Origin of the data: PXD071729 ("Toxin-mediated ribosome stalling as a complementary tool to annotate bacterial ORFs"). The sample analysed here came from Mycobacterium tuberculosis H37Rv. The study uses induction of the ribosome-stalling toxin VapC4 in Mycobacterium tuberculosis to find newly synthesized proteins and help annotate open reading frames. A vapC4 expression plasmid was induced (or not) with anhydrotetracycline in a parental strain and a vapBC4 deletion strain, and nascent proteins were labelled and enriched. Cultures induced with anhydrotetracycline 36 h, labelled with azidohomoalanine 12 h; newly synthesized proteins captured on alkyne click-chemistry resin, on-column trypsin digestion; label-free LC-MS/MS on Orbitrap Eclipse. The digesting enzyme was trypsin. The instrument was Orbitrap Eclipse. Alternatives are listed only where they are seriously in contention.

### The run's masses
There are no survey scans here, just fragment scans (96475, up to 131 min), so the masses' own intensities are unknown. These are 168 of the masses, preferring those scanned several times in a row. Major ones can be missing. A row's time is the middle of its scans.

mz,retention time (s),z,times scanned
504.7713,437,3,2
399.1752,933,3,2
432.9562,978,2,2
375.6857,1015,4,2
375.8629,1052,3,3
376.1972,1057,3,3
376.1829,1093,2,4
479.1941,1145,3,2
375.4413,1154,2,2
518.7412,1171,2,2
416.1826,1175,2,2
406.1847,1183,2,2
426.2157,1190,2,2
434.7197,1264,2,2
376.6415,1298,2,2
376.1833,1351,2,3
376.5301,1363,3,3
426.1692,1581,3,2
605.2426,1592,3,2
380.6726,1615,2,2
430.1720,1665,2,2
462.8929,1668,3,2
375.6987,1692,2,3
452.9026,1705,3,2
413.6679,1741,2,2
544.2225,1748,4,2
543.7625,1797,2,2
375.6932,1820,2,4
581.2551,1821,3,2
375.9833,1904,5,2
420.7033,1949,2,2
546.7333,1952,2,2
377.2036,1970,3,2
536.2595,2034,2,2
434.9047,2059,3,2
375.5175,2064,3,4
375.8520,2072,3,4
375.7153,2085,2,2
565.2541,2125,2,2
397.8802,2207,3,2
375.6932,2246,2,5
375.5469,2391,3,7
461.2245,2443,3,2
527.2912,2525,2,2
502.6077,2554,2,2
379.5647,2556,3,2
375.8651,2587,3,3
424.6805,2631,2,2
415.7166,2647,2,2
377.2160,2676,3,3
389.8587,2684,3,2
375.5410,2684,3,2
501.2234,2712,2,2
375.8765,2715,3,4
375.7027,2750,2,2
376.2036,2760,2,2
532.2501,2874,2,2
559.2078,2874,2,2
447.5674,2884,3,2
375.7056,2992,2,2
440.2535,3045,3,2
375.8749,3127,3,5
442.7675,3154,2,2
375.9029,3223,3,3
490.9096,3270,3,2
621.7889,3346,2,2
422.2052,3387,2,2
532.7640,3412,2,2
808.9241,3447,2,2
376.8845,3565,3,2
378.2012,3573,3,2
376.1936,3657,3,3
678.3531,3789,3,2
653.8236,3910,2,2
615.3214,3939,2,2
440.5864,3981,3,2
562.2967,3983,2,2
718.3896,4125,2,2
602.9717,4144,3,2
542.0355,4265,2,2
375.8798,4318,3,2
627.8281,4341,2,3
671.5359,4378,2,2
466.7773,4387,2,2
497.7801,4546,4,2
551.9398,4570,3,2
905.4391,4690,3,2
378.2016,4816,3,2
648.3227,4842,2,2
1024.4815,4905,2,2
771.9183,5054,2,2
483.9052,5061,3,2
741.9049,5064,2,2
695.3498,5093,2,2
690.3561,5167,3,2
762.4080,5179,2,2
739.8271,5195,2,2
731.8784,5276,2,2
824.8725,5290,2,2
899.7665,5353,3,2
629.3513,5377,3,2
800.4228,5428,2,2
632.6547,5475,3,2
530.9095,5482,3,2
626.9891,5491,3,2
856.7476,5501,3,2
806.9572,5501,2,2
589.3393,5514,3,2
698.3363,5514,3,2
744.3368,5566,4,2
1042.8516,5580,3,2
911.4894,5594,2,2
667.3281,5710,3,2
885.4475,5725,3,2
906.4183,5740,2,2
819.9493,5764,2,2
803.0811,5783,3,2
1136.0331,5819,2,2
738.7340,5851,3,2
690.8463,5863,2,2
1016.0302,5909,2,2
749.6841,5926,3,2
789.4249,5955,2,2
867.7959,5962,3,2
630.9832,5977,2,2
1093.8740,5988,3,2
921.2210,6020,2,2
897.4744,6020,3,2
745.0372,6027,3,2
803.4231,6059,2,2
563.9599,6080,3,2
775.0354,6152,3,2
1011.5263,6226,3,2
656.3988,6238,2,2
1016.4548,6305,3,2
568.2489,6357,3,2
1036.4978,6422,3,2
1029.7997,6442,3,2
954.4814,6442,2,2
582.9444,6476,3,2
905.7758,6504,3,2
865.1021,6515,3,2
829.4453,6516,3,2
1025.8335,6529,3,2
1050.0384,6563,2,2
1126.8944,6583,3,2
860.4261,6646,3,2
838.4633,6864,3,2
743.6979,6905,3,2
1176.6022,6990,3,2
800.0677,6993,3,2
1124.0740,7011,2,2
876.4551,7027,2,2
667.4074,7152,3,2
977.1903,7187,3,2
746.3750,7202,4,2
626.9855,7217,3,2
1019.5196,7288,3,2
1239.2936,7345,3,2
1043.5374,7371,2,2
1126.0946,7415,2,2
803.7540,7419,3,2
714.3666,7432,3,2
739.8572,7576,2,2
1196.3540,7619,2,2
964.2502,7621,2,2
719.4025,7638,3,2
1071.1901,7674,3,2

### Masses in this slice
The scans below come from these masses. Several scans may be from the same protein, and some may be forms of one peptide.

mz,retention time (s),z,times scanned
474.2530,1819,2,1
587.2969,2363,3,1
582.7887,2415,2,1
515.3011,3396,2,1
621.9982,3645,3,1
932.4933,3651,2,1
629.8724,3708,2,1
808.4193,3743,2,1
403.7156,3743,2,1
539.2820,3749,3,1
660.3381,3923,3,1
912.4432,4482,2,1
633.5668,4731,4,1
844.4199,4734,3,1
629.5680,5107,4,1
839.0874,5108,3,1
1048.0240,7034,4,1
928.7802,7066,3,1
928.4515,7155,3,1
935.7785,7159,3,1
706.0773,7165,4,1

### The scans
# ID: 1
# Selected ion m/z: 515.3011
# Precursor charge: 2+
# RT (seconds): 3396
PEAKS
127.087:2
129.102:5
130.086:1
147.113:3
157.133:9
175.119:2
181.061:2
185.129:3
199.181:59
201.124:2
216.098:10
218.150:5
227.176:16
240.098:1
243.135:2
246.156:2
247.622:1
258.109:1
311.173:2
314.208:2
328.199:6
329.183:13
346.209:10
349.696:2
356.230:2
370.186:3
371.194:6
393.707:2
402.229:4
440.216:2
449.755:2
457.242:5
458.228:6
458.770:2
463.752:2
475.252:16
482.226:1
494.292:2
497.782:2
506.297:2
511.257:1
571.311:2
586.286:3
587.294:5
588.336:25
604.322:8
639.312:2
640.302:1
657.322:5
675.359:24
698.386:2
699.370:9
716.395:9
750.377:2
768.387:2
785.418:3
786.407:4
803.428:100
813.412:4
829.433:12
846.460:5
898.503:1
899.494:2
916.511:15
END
Match: LLSQLEQAK
Match probability: 0.99
Protein: PspA protein (pspA, P9WHP5)
Annotation: y1-H2O = 129.10, y1-NH3 = 130.09, y1 = 147.11, a2 = 199.18, y2-NH3 = 201.12, int(SQ) = 216.10, y2 = 218.15, b2 = 227.18, int(EQ-H2O) = 240.10, int(LE) = 243.14, int(EQ) = 258.11, b3 = 314.21, y3-H2O = 328.20, y3-NH3 = 329.18, y3 = 346.21, y6-H2O^2 = 349.70, int(QLE) = 371.19, y7-NH3^2 = 393.71, y8-H2O^2 = 449.76, y4-H2O = 457.24, y4-NH3 = 458.23, y4 = 475.25, p-H2O^2 = 506.30, y5-NH3 = 571.31, y5 = 588.34, y6-H2O = 698.39, y6-NH3 = 699.37, y6 = 716.40, y7-H2O = 785.42, y7-NH3 = 786.41, y7 = 803.43, y8-H2O = 898.50, y8 = 916.51

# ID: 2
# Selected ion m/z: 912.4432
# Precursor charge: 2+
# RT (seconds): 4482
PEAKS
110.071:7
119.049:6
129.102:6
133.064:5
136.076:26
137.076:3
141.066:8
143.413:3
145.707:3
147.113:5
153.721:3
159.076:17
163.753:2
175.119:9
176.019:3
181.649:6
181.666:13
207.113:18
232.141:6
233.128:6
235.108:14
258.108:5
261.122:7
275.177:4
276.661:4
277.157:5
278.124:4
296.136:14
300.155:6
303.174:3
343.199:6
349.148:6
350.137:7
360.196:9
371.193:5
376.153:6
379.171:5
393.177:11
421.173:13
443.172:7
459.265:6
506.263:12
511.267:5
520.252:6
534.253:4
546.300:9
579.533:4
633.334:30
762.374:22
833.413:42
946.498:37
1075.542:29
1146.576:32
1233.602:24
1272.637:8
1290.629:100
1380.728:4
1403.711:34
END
Match: YAN(deam)AIGSAELAESSVQGR
Match probability: 0.98
Protein: PspA protein (pspA, P9WHP5)
Annotation: Imm-Y = 136.08, int(SA-H2O) = 141.07, int(SA) = 159.08, y1 = 175.12, a2 = 207.11, y2 = 232.14, b2 = 235.11, int(AN(deam)A) = 258.11, int(N(deam)AI) = 300.16, b3 = 350.14, y3 = 360.20, int(AN(deam)AI) = 371.19, a4 = 393.18, b4 = 421.17, y4 = 459.27, a5 = 506.26, b5 = 534.25, y5 = 546.30, y6 = 633.33, y7 = 762.37, y8 = 833.41, y9 = 946.50, y10 = 1075.54, y11 = 1146.58, y12 = 1233.60, y13-H2O = 1272.64, y13 = 1290.63, y14 = 1403.71

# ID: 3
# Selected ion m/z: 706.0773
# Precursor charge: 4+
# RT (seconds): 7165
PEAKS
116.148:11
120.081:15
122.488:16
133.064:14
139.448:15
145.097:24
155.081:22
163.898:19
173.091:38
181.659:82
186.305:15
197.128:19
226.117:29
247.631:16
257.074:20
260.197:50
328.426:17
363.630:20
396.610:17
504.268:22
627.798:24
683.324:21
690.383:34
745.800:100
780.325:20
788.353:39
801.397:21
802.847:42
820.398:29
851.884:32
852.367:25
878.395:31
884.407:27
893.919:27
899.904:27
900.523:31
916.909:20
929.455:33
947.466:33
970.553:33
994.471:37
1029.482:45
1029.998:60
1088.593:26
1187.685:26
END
Match: ATEYNNAAEAFAAQLVTAEQSVEDLK and a calcium ion in place of two protons (+37.947 Da), position not fixed by the fragments
Match probability: 0.40
Protein: PspA protein (pspA, P9WHP5), if the peptide is right
Annotation: Imm-F = 120.08, a2 = 145.10, b2-H2O = 155.08, b2 = 173.09, y2 = 260.20, y4 = 504.27, y7-NH3 = 801.40, y15^2 = 820.40, y16^2 = 893.92, y17^2 = 929.46, y19^2 = 1029.48

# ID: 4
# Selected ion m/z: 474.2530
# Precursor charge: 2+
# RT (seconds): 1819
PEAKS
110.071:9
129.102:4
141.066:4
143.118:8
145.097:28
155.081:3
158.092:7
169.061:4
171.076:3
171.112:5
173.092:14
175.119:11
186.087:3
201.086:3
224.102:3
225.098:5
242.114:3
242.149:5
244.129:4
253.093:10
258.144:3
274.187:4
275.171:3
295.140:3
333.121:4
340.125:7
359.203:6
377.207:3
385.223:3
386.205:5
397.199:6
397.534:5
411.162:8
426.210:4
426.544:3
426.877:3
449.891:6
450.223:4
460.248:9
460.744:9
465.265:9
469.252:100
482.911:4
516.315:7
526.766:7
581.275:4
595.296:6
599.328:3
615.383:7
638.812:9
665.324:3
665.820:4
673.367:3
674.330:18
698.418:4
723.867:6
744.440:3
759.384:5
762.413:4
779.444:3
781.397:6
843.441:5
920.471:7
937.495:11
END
Match: NAM(ox)VLQQK
Match probability: 0.90
Protein: PspA protein (pspA, P9WHP5)
Annotation: y1-H2O = 129.10, a2 = 158.09, b2-NH3 = 169.06, b2 = 186.09, y2-NH3 = 258.14, y2 = 275.17, b3 = 333.12, y3-NH3 = 386.21, y4 = 516.32, y5 = 615.38, y6-CH4SO = 698.42, y6 = 762.41

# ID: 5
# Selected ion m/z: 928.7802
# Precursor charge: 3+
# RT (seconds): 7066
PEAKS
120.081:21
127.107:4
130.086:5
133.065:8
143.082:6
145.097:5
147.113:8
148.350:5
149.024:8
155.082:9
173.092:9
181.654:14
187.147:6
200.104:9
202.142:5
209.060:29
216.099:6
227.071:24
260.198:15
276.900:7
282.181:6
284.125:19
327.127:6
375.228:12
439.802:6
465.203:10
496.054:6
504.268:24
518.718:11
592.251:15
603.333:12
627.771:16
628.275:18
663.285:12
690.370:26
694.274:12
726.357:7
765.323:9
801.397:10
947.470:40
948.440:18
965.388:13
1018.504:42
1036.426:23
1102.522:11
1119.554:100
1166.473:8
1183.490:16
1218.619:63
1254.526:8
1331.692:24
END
Match: ATEYNN(deam)AAEAFAAQLVTAEQSVEDLK
Match probability: 0.60
Other candidates: ATEYN(deam)NAAEAFAAQLVTAEQSVEDLK, 0.40
Protein: PspA protein (pspA, P9WHP5)
Annotation (best match): Imm-F = 120.08, y1-NH3 = 130.09, int(AA) = 143.08, a2 = 145.10, y1 = 147.11, b2-H2O = 155.08, b2 = 173.09, int(AQ) = 200.10, int(QS) = 216.10, y2 = 260.20, b3-H2O = 284.13, y3 = 375.23, b4 = 465.20, y4 = 504.27, y5 = 603.33, y6 = 690.37, b6 = 694.27, y7-NH3 = 801.40, y8 = 947.47, b9 = 965.39, y9 = 1018.50, b10 = 1036.43, y10-NH3 = 1102.52, y10 = 1119.55, b11-NH3 = 1166.47, b11 = 1183.49, y11 = 1218.62, b12 = 1254.53, y12 = 1331.69

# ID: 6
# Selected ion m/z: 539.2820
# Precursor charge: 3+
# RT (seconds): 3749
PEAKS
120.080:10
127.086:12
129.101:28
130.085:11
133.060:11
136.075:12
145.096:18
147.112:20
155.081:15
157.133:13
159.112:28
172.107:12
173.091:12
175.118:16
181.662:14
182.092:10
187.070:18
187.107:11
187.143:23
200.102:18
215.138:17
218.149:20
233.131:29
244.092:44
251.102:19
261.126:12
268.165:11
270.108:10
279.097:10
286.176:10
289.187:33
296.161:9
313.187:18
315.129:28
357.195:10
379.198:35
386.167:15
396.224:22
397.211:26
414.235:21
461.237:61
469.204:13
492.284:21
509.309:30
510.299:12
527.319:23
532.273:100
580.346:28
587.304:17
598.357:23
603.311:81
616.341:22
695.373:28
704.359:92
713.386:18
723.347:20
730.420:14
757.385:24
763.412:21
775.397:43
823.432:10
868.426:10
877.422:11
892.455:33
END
Match: QALTLADQATAAGDAAK
Match probability: 0.99
Protein: PspA protein (pspA, P9WHP5)
Annotation: y1-H2O = 129.10, y1-NH3 = 130.09, y3^2 = 145.10, y1 = 147.11, int(AT-H2O) = 155.08, a2 = 172.11, int(AT) = 173.09, b2-H2O = 182.09, int(AD) = 187.07, int(LT-CO) = 187.14, b2 = 200.10, int(LT) = 215.14, y2 = 218.15, int(DQ) = 244.09, int(ALT-H2O) = 268.17, int(ALT) = 286.18, y3 = 289.19, b3-NH3 = 296.16, b3 = 313.19, int(ADQ) = 315.13, y9-H2O^2 = 379.20, int(ADQA) = 386.17, b4-H2O = 396.22, b4-NH3 = 397.21, b4 = 414.24, y5 = 461.24, b5-H2O = 509.31, b5-NH3 = 510.30, b5 = 527.32, y6 = 532.27, b6-H2O = 580.35, b6 = 598.36, y7 = 603.31, b7-H2O = 695.37, y8 = 704.36, b7 = 713.39, y9-H2O = 757.39, y9 = 775.40, b8-H2O = 823.43

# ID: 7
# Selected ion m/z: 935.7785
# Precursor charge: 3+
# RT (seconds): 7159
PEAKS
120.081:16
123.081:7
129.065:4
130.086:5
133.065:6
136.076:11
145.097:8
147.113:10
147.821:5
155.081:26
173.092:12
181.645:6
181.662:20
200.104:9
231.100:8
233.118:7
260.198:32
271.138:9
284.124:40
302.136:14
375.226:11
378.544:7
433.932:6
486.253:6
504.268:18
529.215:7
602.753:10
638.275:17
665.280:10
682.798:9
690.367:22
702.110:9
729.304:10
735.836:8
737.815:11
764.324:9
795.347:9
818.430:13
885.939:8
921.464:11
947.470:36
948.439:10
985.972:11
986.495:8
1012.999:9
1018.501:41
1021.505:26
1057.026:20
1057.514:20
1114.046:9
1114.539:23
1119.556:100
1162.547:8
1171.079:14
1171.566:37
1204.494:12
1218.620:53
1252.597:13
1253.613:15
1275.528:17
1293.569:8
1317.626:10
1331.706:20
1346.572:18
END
Match: no reliable match

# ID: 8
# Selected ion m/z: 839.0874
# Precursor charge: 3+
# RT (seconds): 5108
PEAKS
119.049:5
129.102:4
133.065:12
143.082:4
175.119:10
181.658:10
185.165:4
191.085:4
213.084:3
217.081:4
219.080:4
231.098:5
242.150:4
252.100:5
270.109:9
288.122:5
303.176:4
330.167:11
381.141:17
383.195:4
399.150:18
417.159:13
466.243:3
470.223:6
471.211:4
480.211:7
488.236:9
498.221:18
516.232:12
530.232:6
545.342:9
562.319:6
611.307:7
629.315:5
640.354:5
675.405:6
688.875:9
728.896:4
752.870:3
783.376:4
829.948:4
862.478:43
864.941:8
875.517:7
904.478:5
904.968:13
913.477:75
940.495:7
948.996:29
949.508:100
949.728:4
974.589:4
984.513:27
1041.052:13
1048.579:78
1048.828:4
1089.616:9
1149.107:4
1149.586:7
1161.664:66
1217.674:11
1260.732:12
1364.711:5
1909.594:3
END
Match: SMSELAAPGNTPSLDEVRDKIER
Match probability: 0.90
Protein: PspA protein (pspA, P9WHP5)
Annotation: y1 = 175.12, a2 = 191.09, b2 = 219.08, int(SEL) = 330.17, b5-H2O = 530.23, y4 = 545.34, y12^2 = 728.90, y15^2 = 864.94, y16-H2O^2 = 904.48, y16-NH3^2 = 904.97, y16^2 = 913.48, y17-NH3^2 = 940.50, y17^2 = 949.00, y18^2 = 984.51, y19^2 = 1041.05, y21^2 = 1149.11
Further peaks fit a co-eluting peptide: EGTEVIVSPVTVYGAR, 2+, precursor 838.95. Ions: b3 = 288.12, y3 = 303.18, y4 = 466.24, b5 = 516.23, b6 = 629.32, y8 = 862.48, y9 = 949.51, y10 = 1048.58, y11 = 1161.66, y12 = 1260.73

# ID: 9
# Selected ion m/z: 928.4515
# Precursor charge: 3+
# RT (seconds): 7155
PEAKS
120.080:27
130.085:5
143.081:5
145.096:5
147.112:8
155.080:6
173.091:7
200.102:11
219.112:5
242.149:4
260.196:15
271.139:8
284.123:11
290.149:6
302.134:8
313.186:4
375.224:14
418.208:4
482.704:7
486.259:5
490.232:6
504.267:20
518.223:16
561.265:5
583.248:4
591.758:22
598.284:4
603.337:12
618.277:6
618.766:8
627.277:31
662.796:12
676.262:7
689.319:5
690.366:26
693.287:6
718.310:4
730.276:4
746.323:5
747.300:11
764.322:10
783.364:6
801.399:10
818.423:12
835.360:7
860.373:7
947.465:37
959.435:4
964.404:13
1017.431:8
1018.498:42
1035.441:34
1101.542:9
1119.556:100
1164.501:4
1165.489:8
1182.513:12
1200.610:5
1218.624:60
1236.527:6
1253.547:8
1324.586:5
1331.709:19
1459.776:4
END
Match: ATEYNNAAEAFAAQLVTAEQSVEDLK
Match probability: 0.99
Protein: PspA protein (pspA, P9WHP5)
Annotation: Imm-F = 120.08, y1-NH3 = 130.09, int(AA) = 143.08, a2 = 145.10, y1 = 147.11, b2-H2O = 155.08, b2 = 173.09, int(AQ) = 200.10, int(AF) = 219.11, int(QL) = 242.15, y2 = 260.20, int(AAQ) = 271.14, b3-H2O = 284.12, int(AFA) = 290.15, b3 = 302.13, int(AQL) = 313.19, y3 = 375.22, int(FAAQ) = 418.21, y4-H2O = 486.26, y4 = 504.27, y5 = 603.34, b6-NH3 = 676.26, y6 = 690.37, b6 = 693.29, b7-H2O = 746.32, b7-NH3 = 747.30, b7 = 764.32, y7-NH3 = 801.40, y7 = 818.42, b8 = 835.36, y8 = 947.47, b9 = 964.40, b10-H2O = 1017.43, y9 = 1018.50, b10 = 1035.44, y10-H2O = 1101.54, y10 = 1119.56, b11-H2O = 1164.50, b11-NH3 = 1165.49, b11 = 1182.51, y11-H2O = 1200.61, y11 = 1218.62, b12-NH3 = 1236.53, b12 = 1253.55, b13 = 1324.59, y12 = 1331.71, y13 = 1459.78

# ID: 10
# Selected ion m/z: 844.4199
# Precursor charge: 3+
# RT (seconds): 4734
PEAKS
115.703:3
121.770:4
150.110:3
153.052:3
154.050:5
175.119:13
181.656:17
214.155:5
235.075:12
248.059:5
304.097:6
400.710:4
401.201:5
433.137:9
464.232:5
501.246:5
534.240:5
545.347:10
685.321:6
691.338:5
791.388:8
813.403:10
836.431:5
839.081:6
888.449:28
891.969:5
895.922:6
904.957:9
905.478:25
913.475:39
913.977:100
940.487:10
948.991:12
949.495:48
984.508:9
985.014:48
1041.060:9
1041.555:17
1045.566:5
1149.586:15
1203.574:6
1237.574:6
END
Relative to scan 8, the neutral mass is about 16.00 Da heavier. Recurring here: that scan's y1, y4, y16^2, y17^2, y18^2 and y19^2. Shifted by that mass: that scan's b2 to 235.08.
Match: SM(ox)SELAAPGNTPSLDEVRDKIER
Match probability: 0.90
Protein: PspA protein (pspA, P9WHP5)
Annotation: y1 = 175.12, b2 = 235.08, b3-H2O = 304.10, int(SELA) = 401.20, b4-H2O = 433.14, y4 = 545.35, y14^2 = 836.43, y16-NH3^2 = 904.96, y16^2 = 913.48, y17-NH3^2 = 940.49, y17^2 = 948.99, y18^2 = 984.51, y19^2 = 1041.06, y19^2 M+1 = 1041.56

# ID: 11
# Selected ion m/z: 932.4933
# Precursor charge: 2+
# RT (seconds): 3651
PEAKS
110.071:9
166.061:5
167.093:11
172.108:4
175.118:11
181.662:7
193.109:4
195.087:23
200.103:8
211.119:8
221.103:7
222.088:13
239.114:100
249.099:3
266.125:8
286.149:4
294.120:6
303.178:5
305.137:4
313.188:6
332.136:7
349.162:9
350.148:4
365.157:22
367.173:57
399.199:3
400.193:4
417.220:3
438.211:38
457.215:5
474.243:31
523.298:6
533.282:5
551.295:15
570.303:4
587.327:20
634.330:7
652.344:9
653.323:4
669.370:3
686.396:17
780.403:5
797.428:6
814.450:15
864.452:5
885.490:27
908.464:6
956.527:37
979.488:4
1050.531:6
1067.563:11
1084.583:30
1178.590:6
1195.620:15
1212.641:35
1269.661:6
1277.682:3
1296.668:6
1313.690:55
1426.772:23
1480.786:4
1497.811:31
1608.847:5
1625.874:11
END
Match: THQALTQQAAQVIGNQR
Match probability: 0.99
Protein: PspA protein (pspA, P9WHP5)
Annotation: Imm-H = 110.07, int(QA-CO) = 172.11, y1 = 175.12, int(QA) = 200.10, a2 = 211.12, b2-H2O = 221.10, b2 = 239.11, int(HQ) = 266.13, y2-NH3 = 286.15, y2 = 303.18, int(QAL) = 313.19, b3-H2O = 349.16, b3-NH3 = 350.15, b3 = 367.17, int(QQAA) = 399.20, y3-NH3 = 400.19, y3 = 417.22, b4 = 438.21, y4-NH3 = 457.22, y4 = 474.24, a5 = 523.30, b5-H2O = 533.28, b5 = 551.30, y5-NH3 = 570.30, y5 = 587.33, b6-H2O = 634.33, b6 = 652.34, y6-NH3 = 669.37, y6 = 686.40, b7 = 780.40, y7-NH3 = 797.43, y7 = 814.45, y8 = 885.49, b8 = 908.46, y9 = 956.53, b9 = 979.49, b10 = 1050.53, y10-NH3 = 1067.56, y10 = 1084.58, b11 = 1178.59, y11-NH3 = 1195.62, y11 = 1212.64, y12-NH3 = 1296.67, y12 = 1313.69, y13 = 1426.77, y14-NH3 = 1480.79, y14 = 1497.81, y15-NH3 = 1608.85, y15 = 1625.87

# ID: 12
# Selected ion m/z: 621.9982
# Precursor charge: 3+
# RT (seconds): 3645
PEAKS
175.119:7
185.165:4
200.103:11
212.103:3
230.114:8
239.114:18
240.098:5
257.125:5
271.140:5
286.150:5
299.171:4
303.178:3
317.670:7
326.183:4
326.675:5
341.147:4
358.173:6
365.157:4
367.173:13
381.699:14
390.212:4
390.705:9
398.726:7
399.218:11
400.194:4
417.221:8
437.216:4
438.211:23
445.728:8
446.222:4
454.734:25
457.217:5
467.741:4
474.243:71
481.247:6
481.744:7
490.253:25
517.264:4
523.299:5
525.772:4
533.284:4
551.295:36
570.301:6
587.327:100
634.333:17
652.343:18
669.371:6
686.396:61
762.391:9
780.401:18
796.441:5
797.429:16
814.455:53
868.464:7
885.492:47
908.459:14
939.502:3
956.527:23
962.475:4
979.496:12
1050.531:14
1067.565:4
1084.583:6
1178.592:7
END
Same neutral mass as scan 11, at another charge and at about the same time. The peaks in common include scan 11's y3, y4, y5, y6, y7, y8, y9 and y10.
Match: THQALTQQAAQVIGNQR
Match probability: 0.99
Protein: PspA protein (pspA, P9WHP5)
Annotation: y1 = 175.12, int(QA) = 200.10, int(TQ-H2O) = 212.10, int(TQ) = 230.11, b2 = 239.11, int(QQ) = 257.13, int(QAA) = 271.14, y2-NH3 = 286.15, int(AQV) = 299.17, y2 = 303.18, b6-H2O^2 = 317.67, b6^2 = 326.68, int(TQQ) = 358.17, b3 = 367.17, b7-H2O^2 = 381.70, b7^2 = 390.71, y7-NH3^2 = 399.22, y3-NH3 = 400.19, y3 = 417.22, b4 = 438.21, b8-H2O^2 = 445.73, b8-NH3^2 = 446.22, b8^2 = 454.73, y4-NH3 = 457.22, y4 = 474.24, b9-H2O^2 = 481.25, b9-NH3^2 = 481.74, b9^2 = 490.25, a5 = 523.30, b10^2 = 525.77, b5-H2O = 533.28, b5 = 551.30, y5-NH3 = 570.30, y5 = 587.33, b6-H2O = 634.33, b6 = 652.34, y6-NH3 = 669.37, y6 = 686.40, b7-H2O = 762.39, b7 = 780.40, y7-NH3 = 797.43, y7 = 814.46, y8-NH3 = 868.46, y8 = 885.49, b8 = 908.46, y9-NH3 = 939.50, y9 = 956.53, b9-NH3 = 962.48, b9 = 979.50, b10 = 1050.53, y10-NH3 = 1067.57, y10 = 1084.58, b11 = 1178.59

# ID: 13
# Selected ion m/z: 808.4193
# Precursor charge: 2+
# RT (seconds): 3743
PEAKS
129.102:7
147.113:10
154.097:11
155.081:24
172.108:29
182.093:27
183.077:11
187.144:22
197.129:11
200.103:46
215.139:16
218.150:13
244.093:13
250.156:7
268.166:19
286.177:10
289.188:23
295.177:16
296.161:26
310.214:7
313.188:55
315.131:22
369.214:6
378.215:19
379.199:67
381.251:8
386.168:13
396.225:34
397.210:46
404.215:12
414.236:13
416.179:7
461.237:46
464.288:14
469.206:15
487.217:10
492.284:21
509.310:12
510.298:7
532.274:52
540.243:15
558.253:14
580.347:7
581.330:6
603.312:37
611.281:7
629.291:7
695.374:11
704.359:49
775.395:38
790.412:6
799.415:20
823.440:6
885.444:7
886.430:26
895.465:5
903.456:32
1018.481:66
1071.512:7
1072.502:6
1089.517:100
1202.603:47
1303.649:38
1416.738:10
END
The same neutral mass as scan 6, at another charge and at about the same time. Recurring here: scan 6's y1, y2, y3, y5, y6, y7, y8 and y9.
Match: QALTLADQATAAGDAAK
Match probability: 0.99
Protein: PspA protein (pspA, P9WHP5)
Annotation: y1-H2O = 129.10, y1 = 147.11, a2 = 172.11, b2-H2O = 182.09, b2-NH3 = 183.08, int(LT-CO) = 187.14, int(LT-H2O) = 197.13, b2 = 200.10, int(LT) = 215.14, y2 = 218.15, int(DQ) = 244.09, int(ALT-H2O) = 268.17, int(ALT) = 286.18, y3 = 289.19, b3-H2O = 295.18, b3-NH3 = 296.16, b3 = 313.19, int(ADQ) = 315.13, y9-H2O^2 = 379.20, int(ADQA) = 386.17, b4-H2O = 396.23, b4-NH3 = 397.21, y4 = 404.22, b4 = 414.24, int(DQAT) = 416.18, y5 = 461.24, b5-H2O = 509.31, b5-NH3 = 510.30, y6 = 532.27, b6-H2O = 580.35, b6-NH3 = 581.33, y7 = 603.31, b7-H2O = 695.37, y8 = 704.36, y9 = 775.40, p-H2O^2 = 799.42, b8-H2O = 823.44, y10-H2O = 885.44, y10-NH3 = 886.43, y10 = 903.46, y11 = 1018.48, y12-H2O = 1071.51, y12-NH3 = 1072.50, y12 = 1089.52, y13 = 1202.60, y14 = 1303.65, y15 = 1416.74

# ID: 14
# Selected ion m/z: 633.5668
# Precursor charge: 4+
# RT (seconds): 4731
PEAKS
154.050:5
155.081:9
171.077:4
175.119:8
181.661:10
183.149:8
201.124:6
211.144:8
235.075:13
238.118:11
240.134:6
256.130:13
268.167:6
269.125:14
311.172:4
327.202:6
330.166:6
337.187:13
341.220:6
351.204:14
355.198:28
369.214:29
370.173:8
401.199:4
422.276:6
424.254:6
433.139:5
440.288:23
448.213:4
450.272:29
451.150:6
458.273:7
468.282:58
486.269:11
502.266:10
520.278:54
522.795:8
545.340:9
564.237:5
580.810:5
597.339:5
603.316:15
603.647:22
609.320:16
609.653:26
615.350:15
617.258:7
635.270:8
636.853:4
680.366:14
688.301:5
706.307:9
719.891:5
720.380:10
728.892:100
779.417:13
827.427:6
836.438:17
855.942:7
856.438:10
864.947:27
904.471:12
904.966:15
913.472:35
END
Same neutral mass as scan 10, at another charge and at about the same time. The peaks in common include scan 10's b2, y1, y4, y14^2 and y16^2.
Match: SM(ox)SELAAPGNTPSLDEVRDKIER
Match probability: 0.99
Protein: PspA protein (pspA, P9WHP5)
Annotation: int(PG) = 155.08, b2-CH4SO = 171.08, y1 = 175.12, int(SL) = 201.12, b2 = 235.08, int(AAP) = 240.13, int(PGN) = 269.13, int(SEL) = 330.17, int(PGNT) = 370.17, b4-H2O = 433.14, b4 = 451.15, y7^2 = 458.27, y12^3 = 486.27, y8^2 = 522.80, y4 = 545.34, b5 = 564.24, y16^3 = 609.32, y16^3 M+1 = 609.65, b6-H2O = 617.26, b6 = 635.27, y10^2 = 636.85, y11^2 = 680.37, b7-H2O = 688.30, b7 = 706.31, y12-H2O^2 = 719.89, y12-NH3^2 = 720.38, y12^2 = 728.89, y13^2 = 779.42, y14-H2O^2 = 827.43, y14^2 = 836.44, y15-H2O^2 = 855.94, y15-NH3^2 = 856.44, y15^2 = 864.95, y16-H2O^2 = 904.47, y16-NH3^2 = 904.97, y16^2 = 913.47

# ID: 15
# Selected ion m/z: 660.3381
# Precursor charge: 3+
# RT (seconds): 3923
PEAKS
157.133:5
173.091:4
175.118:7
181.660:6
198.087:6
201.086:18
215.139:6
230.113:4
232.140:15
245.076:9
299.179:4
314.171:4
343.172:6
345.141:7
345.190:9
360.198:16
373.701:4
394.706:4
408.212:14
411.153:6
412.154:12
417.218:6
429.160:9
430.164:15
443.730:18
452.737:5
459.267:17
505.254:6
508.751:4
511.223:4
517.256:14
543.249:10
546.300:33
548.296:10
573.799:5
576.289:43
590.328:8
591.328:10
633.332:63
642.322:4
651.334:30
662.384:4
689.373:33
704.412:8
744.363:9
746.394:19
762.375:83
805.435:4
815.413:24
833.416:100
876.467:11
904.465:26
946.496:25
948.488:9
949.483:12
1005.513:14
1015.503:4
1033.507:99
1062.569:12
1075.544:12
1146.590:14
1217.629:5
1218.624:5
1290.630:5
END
Against scan 2, this peptide measures about 155.12 Da heavier. Shared peaks include scan 2's y3, y4, y5, y6, y7, y9, y10 and y13. Moved by the same mass: scan 2's b3 to 505.25 (b4 here), b4 to 576.29 (b5 here), b5 to 689.37 (b6 here).
Match: RYANAIGSAELAESSVQGR
Match probability: 0.99
Protein: PspA protein (pspA, P9WHP5)
Annotation: int(AE-CO) = 173.09, y1 = 175.12, int(AE) = 201.09, y2 = 232.14, int(AEL) = 314.17, y3-NH3 = 343.17, int(GSAE) = 345.14, b6^2 = 345.19, y3 = 360.20, b7^2 = 373.70, b8-H2O^2 = 408.21, b8^2 = 417.22, b9-H2O^2 = 443.73, b9^2 = 452.74, y4 = 459.27, b4 = 505.25, b10^2 = 517.26, y5 = 546.30, a5 = 548.30, b11^2 = 573.80, b5 = 576.29, y6 = 633.33, b6 = 689.37, y7-H2O = 744.36, b7 = 746.39, y7 = 762.38, b8-H2O = 815.41, a9 = 876.47, b9 = 904.47, y9 = 946.50, a10 = 1005.51, b10-H2O = 1015.50, b10 = 1033.51, y10 = 1075.54, b11 = 1146.59, b12 = 1217.63, b12 M+1 = 1218.62, y13 = 1290.63

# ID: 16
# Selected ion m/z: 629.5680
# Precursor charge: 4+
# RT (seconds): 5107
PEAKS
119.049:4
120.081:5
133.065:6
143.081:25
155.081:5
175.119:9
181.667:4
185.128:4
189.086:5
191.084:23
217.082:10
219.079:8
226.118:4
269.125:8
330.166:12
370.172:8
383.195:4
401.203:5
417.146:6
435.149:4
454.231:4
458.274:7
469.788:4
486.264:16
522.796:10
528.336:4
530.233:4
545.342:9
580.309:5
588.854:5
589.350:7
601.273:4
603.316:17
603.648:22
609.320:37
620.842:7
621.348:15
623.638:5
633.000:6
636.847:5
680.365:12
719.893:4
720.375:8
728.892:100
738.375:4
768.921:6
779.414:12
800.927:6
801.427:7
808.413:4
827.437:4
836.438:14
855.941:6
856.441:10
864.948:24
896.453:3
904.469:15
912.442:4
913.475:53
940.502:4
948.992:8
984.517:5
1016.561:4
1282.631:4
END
Same neutral mass as scan 8, at another charge and at about the same time. Recurring here: scan 8's b2, y1, y4, y12^2, y15^2, y16^2, y17^2 and y18^2.
Match: SMSELAAPGNTPSLDEVRDKIER
Match probability: 0.99
Protein: PspA protein (pspA, P9WHP5)
Annotation: int(AA) = 143.08, int(PG) = 155.08, y1 = 175.12, int(LA) = 185.13, int(SE-CO) = 189.09, a2 = 191.08, int(SE) = 217.08, b2 = 219.08, int(APG) = 226.12, int(PGN) = 269.13, int(SEL) = 330.17, int(PGNT) = 370.17, int(SELA) = 401.20, b4-H2O = 417.15, b4 = 435.15, y7^2 = 458.27, y12^3 = 486.26, y8^2 = 522.80, b5-H2O = 530.23, y4 = 545.34, y9^2 = 580.31, b6-H2O = 601.27, y16^3 = 609.32, y17^3 = 633.00, y10^2 = 636.85, y11^2 = 680.37, y12-H2O^2 = 719.89, y12-NH3^2 = 720.38, y12^2 = 728.89, y13^2 = 779.41, y14-H2O^2 = 827.44, y14^2 = 836.44, y15-H2O^2 = 855.94, y15-NH3^2 = 856.44, y15^2 = 864.95, y16-H2O^2 = 904.47, y16^2 = 913.48, y17^2 = 948.99, y18^2 = 984.52

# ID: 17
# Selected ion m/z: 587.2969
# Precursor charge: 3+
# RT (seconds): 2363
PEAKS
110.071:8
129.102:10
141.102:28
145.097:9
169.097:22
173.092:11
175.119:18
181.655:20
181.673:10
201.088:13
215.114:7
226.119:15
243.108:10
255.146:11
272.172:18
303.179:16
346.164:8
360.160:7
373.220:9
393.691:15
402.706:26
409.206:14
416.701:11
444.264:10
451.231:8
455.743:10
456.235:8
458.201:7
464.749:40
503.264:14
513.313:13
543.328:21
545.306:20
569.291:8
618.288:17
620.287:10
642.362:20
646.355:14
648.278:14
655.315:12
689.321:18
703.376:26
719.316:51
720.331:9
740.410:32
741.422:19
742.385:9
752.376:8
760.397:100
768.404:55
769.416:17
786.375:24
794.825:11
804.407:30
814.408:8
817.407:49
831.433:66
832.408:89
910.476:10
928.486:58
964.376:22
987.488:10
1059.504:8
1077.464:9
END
Match: ASM(ox)RGEALPAGGTTATPR
Match probability: 0.99
Protein: PspA protein (pspA, P9WHP5)
Annotation: int(PA-CO) = 141.10, int(TA-CO) = 145.10, int(PA) = 169.10, int(TA) = 173.09, y1 = 175.12, int(EA) = 201.09, int(PAG) = 226.12, y2-NH3 = 255.15, y2 = 272.17, b7^2 = 360.16, y3 = 373.22, b8^2 = 416.70, y10-H2O^2 = 455.74, y10-NH3^2 = 456.24, y10^2 = 464.75, y5 = 545.31, a6 = 620.29, y6 = 646.36, b6 = 648.28, b7-CH4SO = 655.32, y7 = 703.38, b7 = 719.32, y8-H2O = 742.39, y8 = 760.40, b8-CH4SO = 768.40, a8 = 804.41, y9-NH3 = 814.41, y9 = 831.43, b8 = 832.41, y10-H2O = 910.48, y10 = 928.49

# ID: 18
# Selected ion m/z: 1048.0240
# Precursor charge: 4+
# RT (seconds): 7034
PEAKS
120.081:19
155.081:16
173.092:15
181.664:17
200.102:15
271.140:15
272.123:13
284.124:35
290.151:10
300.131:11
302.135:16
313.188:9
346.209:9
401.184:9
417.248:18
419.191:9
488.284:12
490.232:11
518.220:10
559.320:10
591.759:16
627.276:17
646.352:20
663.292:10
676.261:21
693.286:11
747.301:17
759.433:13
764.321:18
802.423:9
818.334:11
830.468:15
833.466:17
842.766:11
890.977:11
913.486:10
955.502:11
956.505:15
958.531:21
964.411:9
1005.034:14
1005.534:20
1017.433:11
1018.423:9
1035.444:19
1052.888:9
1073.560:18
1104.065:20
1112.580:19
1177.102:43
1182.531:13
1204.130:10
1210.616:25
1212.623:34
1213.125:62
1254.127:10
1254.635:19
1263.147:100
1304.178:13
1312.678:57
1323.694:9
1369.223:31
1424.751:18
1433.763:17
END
Relative to scan 9, the neutral mass is about 1405.73 Da heavier. Shared peaks include scan 9's b2, b3, b6, b7, b9 and b10.
Match: ATEYNNAAEAFAAQLVTAEQSVEDLKTLHDQALSAAAQAK
Match probability: 0.99
Protein: PspA protein (pspA, P9WHP5)
Annotation: Imm-F = 120.08, b2-H2O = 155.08, b2 = 173.09, int(AQ) = 200.10, int(AAQ) = 271.14, int(AAE) = 272.12, b3-H2O = 284.12, int(AFA) = 290.15, int(NNA) = 300.13, b3 = 302.14, int(AQL) = 313.19, y3 = 346.21, y4 = 417.25, int(AEAF) = 419.19, y5 = 488.28, y6 = 559.32, y7 = 646.35, b6-NH3 = 676.26, b6 = 693.29, b7-NH3 = 747.30, y8 = 759.43, b7 = 764.32, b8-NH3 = 818.33, y9 = 830.47, y16^2 = 833.47, y17^2 = 890.98, y18^2 = 955.50, y10 = 958.53, b9 = 964.41, y19^2 = 1005.03, y19^2 M+1 = 1005.53, b10-H2O = 1017.43, b10-NH3 = 1018.42, b10 = 1035.44, y11 = 1073.56, y21-NH3^2 = 1104.07, y21^2 = 1112.58, y22^2 = 1177.10, y12 = 1210.62, y23^2 = 1212.62, y23^2 M+1 = 1213.13, y24-H2O^2 = 1254.13, y24-NH3^2 = 1254.64, y24^2 = 1263.15, y25-NH3^2 = 1304.18, y25^2 = 1312.68, y13 = 1323.69, y26^2 = 1369.22, y14 = 1424.75

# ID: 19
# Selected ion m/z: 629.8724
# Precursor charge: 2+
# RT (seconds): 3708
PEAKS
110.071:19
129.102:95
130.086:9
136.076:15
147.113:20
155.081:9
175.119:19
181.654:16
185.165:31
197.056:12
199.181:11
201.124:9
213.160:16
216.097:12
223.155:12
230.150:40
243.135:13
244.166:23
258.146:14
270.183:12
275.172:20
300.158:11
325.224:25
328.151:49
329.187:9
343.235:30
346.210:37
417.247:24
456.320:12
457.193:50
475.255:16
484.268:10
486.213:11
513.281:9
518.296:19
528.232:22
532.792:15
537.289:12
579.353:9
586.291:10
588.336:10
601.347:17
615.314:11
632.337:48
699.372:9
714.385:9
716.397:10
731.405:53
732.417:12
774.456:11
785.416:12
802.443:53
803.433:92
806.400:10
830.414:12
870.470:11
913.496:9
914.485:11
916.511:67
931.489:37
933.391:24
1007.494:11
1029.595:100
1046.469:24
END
Relative to scan 1, this peptide measures about 229.14 Da heavier. Shared peaks include that scan's y1, y3, y4, y5, y6, y7 and y8. Moved by the same mass: scan 1's b2 to 456.32 (b4 here).
Match: TKLLSQLEQAK
Match probability: 0.95
Protein: PspA protein (pspA, P9WHP5)
Annotation: y1-H2O = 129.10, y1-NH3 = 130.09, y1 = 147.11, y2-NH3 = 201.12, b2 = 230.15, b3-H2O = 325.22, b3 = 343.24, y3 = 346.21, b4 = 456.32, y4 = 475.26, y10^2 = 579.35, y5 = 588.34, y6-NH3 = 699.37, y6 = 716.40, y7-H2O = 785.42, y7 = 803.43, y8 = 916.51, y9 = 1029.60

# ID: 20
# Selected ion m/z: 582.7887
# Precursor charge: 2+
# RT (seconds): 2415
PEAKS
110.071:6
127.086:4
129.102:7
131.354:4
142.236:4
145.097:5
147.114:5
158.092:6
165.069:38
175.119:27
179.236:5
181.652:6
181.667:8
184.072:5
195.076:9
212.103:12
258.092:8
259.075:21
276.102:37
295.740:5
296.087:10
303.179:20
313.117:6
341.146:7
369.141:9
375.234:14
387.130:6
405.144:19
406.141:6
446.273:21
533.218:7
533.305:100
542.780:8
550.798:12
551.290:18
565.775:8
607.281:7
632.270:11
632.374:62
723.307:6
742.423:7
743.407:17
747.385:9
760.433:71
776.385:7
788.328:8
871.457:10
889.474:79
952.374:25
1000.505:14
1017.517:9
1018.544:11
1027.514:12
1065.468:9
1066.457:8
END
Match: M(ox)QEQVSASLR
Match probability: 0.99
Protein: PspA protein (pspA, P9WHP5)
Annotation: y1-NH3 = 158.09, y1 = 175.12, b2-CH4SO = 212.10, b2-H2O = 258.09, b2-NH3 = 259.08, b2 = 276.10, b3-CH4SO = 341.15, y3 = 375.23, b3-H2O = 387.13, b3 = 405.14, y4 = 446.27, y5 = 533.31, b5 = 632.27, y6 = 632.37, y7-H2O = 742.42, y7-NH3 = 743.41, y7 = 760.43, y8-H2O = 871.46, y8 = 889.47, y9-NH3 = 1000.51

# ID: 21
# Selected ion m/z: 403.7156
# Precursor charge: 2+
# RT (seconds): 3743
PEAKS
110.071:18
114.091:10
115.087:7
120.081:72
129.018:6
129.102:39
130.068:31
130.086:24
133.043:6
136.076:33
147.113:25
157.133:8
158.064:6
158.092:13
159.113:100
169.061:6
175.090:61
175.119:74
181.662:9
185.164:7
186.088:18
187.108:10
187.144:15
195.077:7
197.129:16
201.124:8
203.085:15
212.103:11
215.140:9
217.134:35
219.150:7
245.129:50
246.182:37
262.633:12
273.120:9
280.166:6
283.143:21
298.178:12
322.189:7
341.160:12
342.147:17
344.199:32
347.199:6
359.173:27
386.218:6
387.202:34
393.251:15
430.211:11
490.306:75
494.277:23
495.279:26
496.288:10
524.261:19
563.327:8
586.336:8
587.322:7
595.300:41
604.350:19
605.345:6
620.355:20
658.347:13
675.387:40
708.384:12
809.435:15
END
Match: MANPFVK
Match probability: 0.99
Protein: PspA protein (pspA, P9WHP5)
Annotation: Imm-F = 120.08, y1-H2O = 129.10, y1-NH3 = 130.09, y1 = 147.11, a2 = 175.09, b2 = 203.09, y2 = 246.18, int(ANP) = 283.14, int(PFV) = 344.20, int(NPF) = 359.17, y3 = 393.25, int(ANPF) = 430.21, y4 = 490.31, y5-NH3 = 587.32, y5 = 604.35, y6 = 675.39

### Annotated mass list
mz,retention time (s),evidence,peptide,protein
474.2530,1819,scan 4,NAM(ox)VLQQK,pspA
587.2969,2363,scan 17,ASM(ox)RGEALPAGGTTATPR,pspA
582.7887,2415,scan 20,M(ox)QEQVSASLR,pspA
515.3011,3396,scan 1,LLSQLEQAK,pspA
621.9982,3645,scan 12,THQALTQQAAQVIGNQR,pspA
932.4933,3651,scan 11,THQALTQQAAQVIGNQR,pspA
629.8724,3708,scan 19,TKLLSQLEQAK,pspA
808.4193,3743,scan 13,QALTLADQATAAGDAAK,pspA
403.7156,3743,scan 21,MANPFVK,pspA
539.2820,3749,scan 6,QALTLADQATAAGDAAK,pspA
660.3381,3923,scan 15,RYANAIGSAELAESSVQGR,pspA
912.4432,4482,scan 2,YAN(deam)AIGSAELAESSVQGR,pspA
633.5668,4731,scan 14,SM(ox)SELAAPGNTPSLDEVRDKIER,pspA
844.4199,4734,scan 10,SM(ox)SELAAPGNTPSLDEVRDKIER,pspA
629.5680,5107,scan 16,SMSELAAPGNTPSLDEVRDKIER,pspA
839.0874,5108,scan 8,SMSELAAPGNTPSLDEVRDKIER,pspA
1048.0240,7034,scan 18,ATEYNNAAEAFAAQLVTAEQSVEDLKTLHDQALSAAAQAK,pspA
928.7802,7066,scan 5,ATEYNN(deam)AAEAFAAQLVTAEQSVEDLK (site uncertain),pspA
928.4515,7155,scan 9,ATEYNNAAEAFAAQLVTAEQSVEDLK,pspA
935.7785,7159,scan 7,unknown,-
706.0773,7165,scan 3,"ATEYNNAAEAFAAQLVTAEQSVEDLK plus a calcium ion in place of two protons (+37.947 Da), site not determined (only a guess)","pspA, if the peptide is right"

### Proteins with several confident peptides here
- Scans 1, 2, 4, 5, 6, 8, 9, 10, 11, 12, 13, 14, 15, 16, 17, 18, 19, 20 and 21: 13 peptides of PspA protein (pspA, P9WHP5). These scans cover residues 1-7, 40-56, 78-134, 140-147, 152-214 and 236-253 of its 270 residues. Scan 3 may belong here too.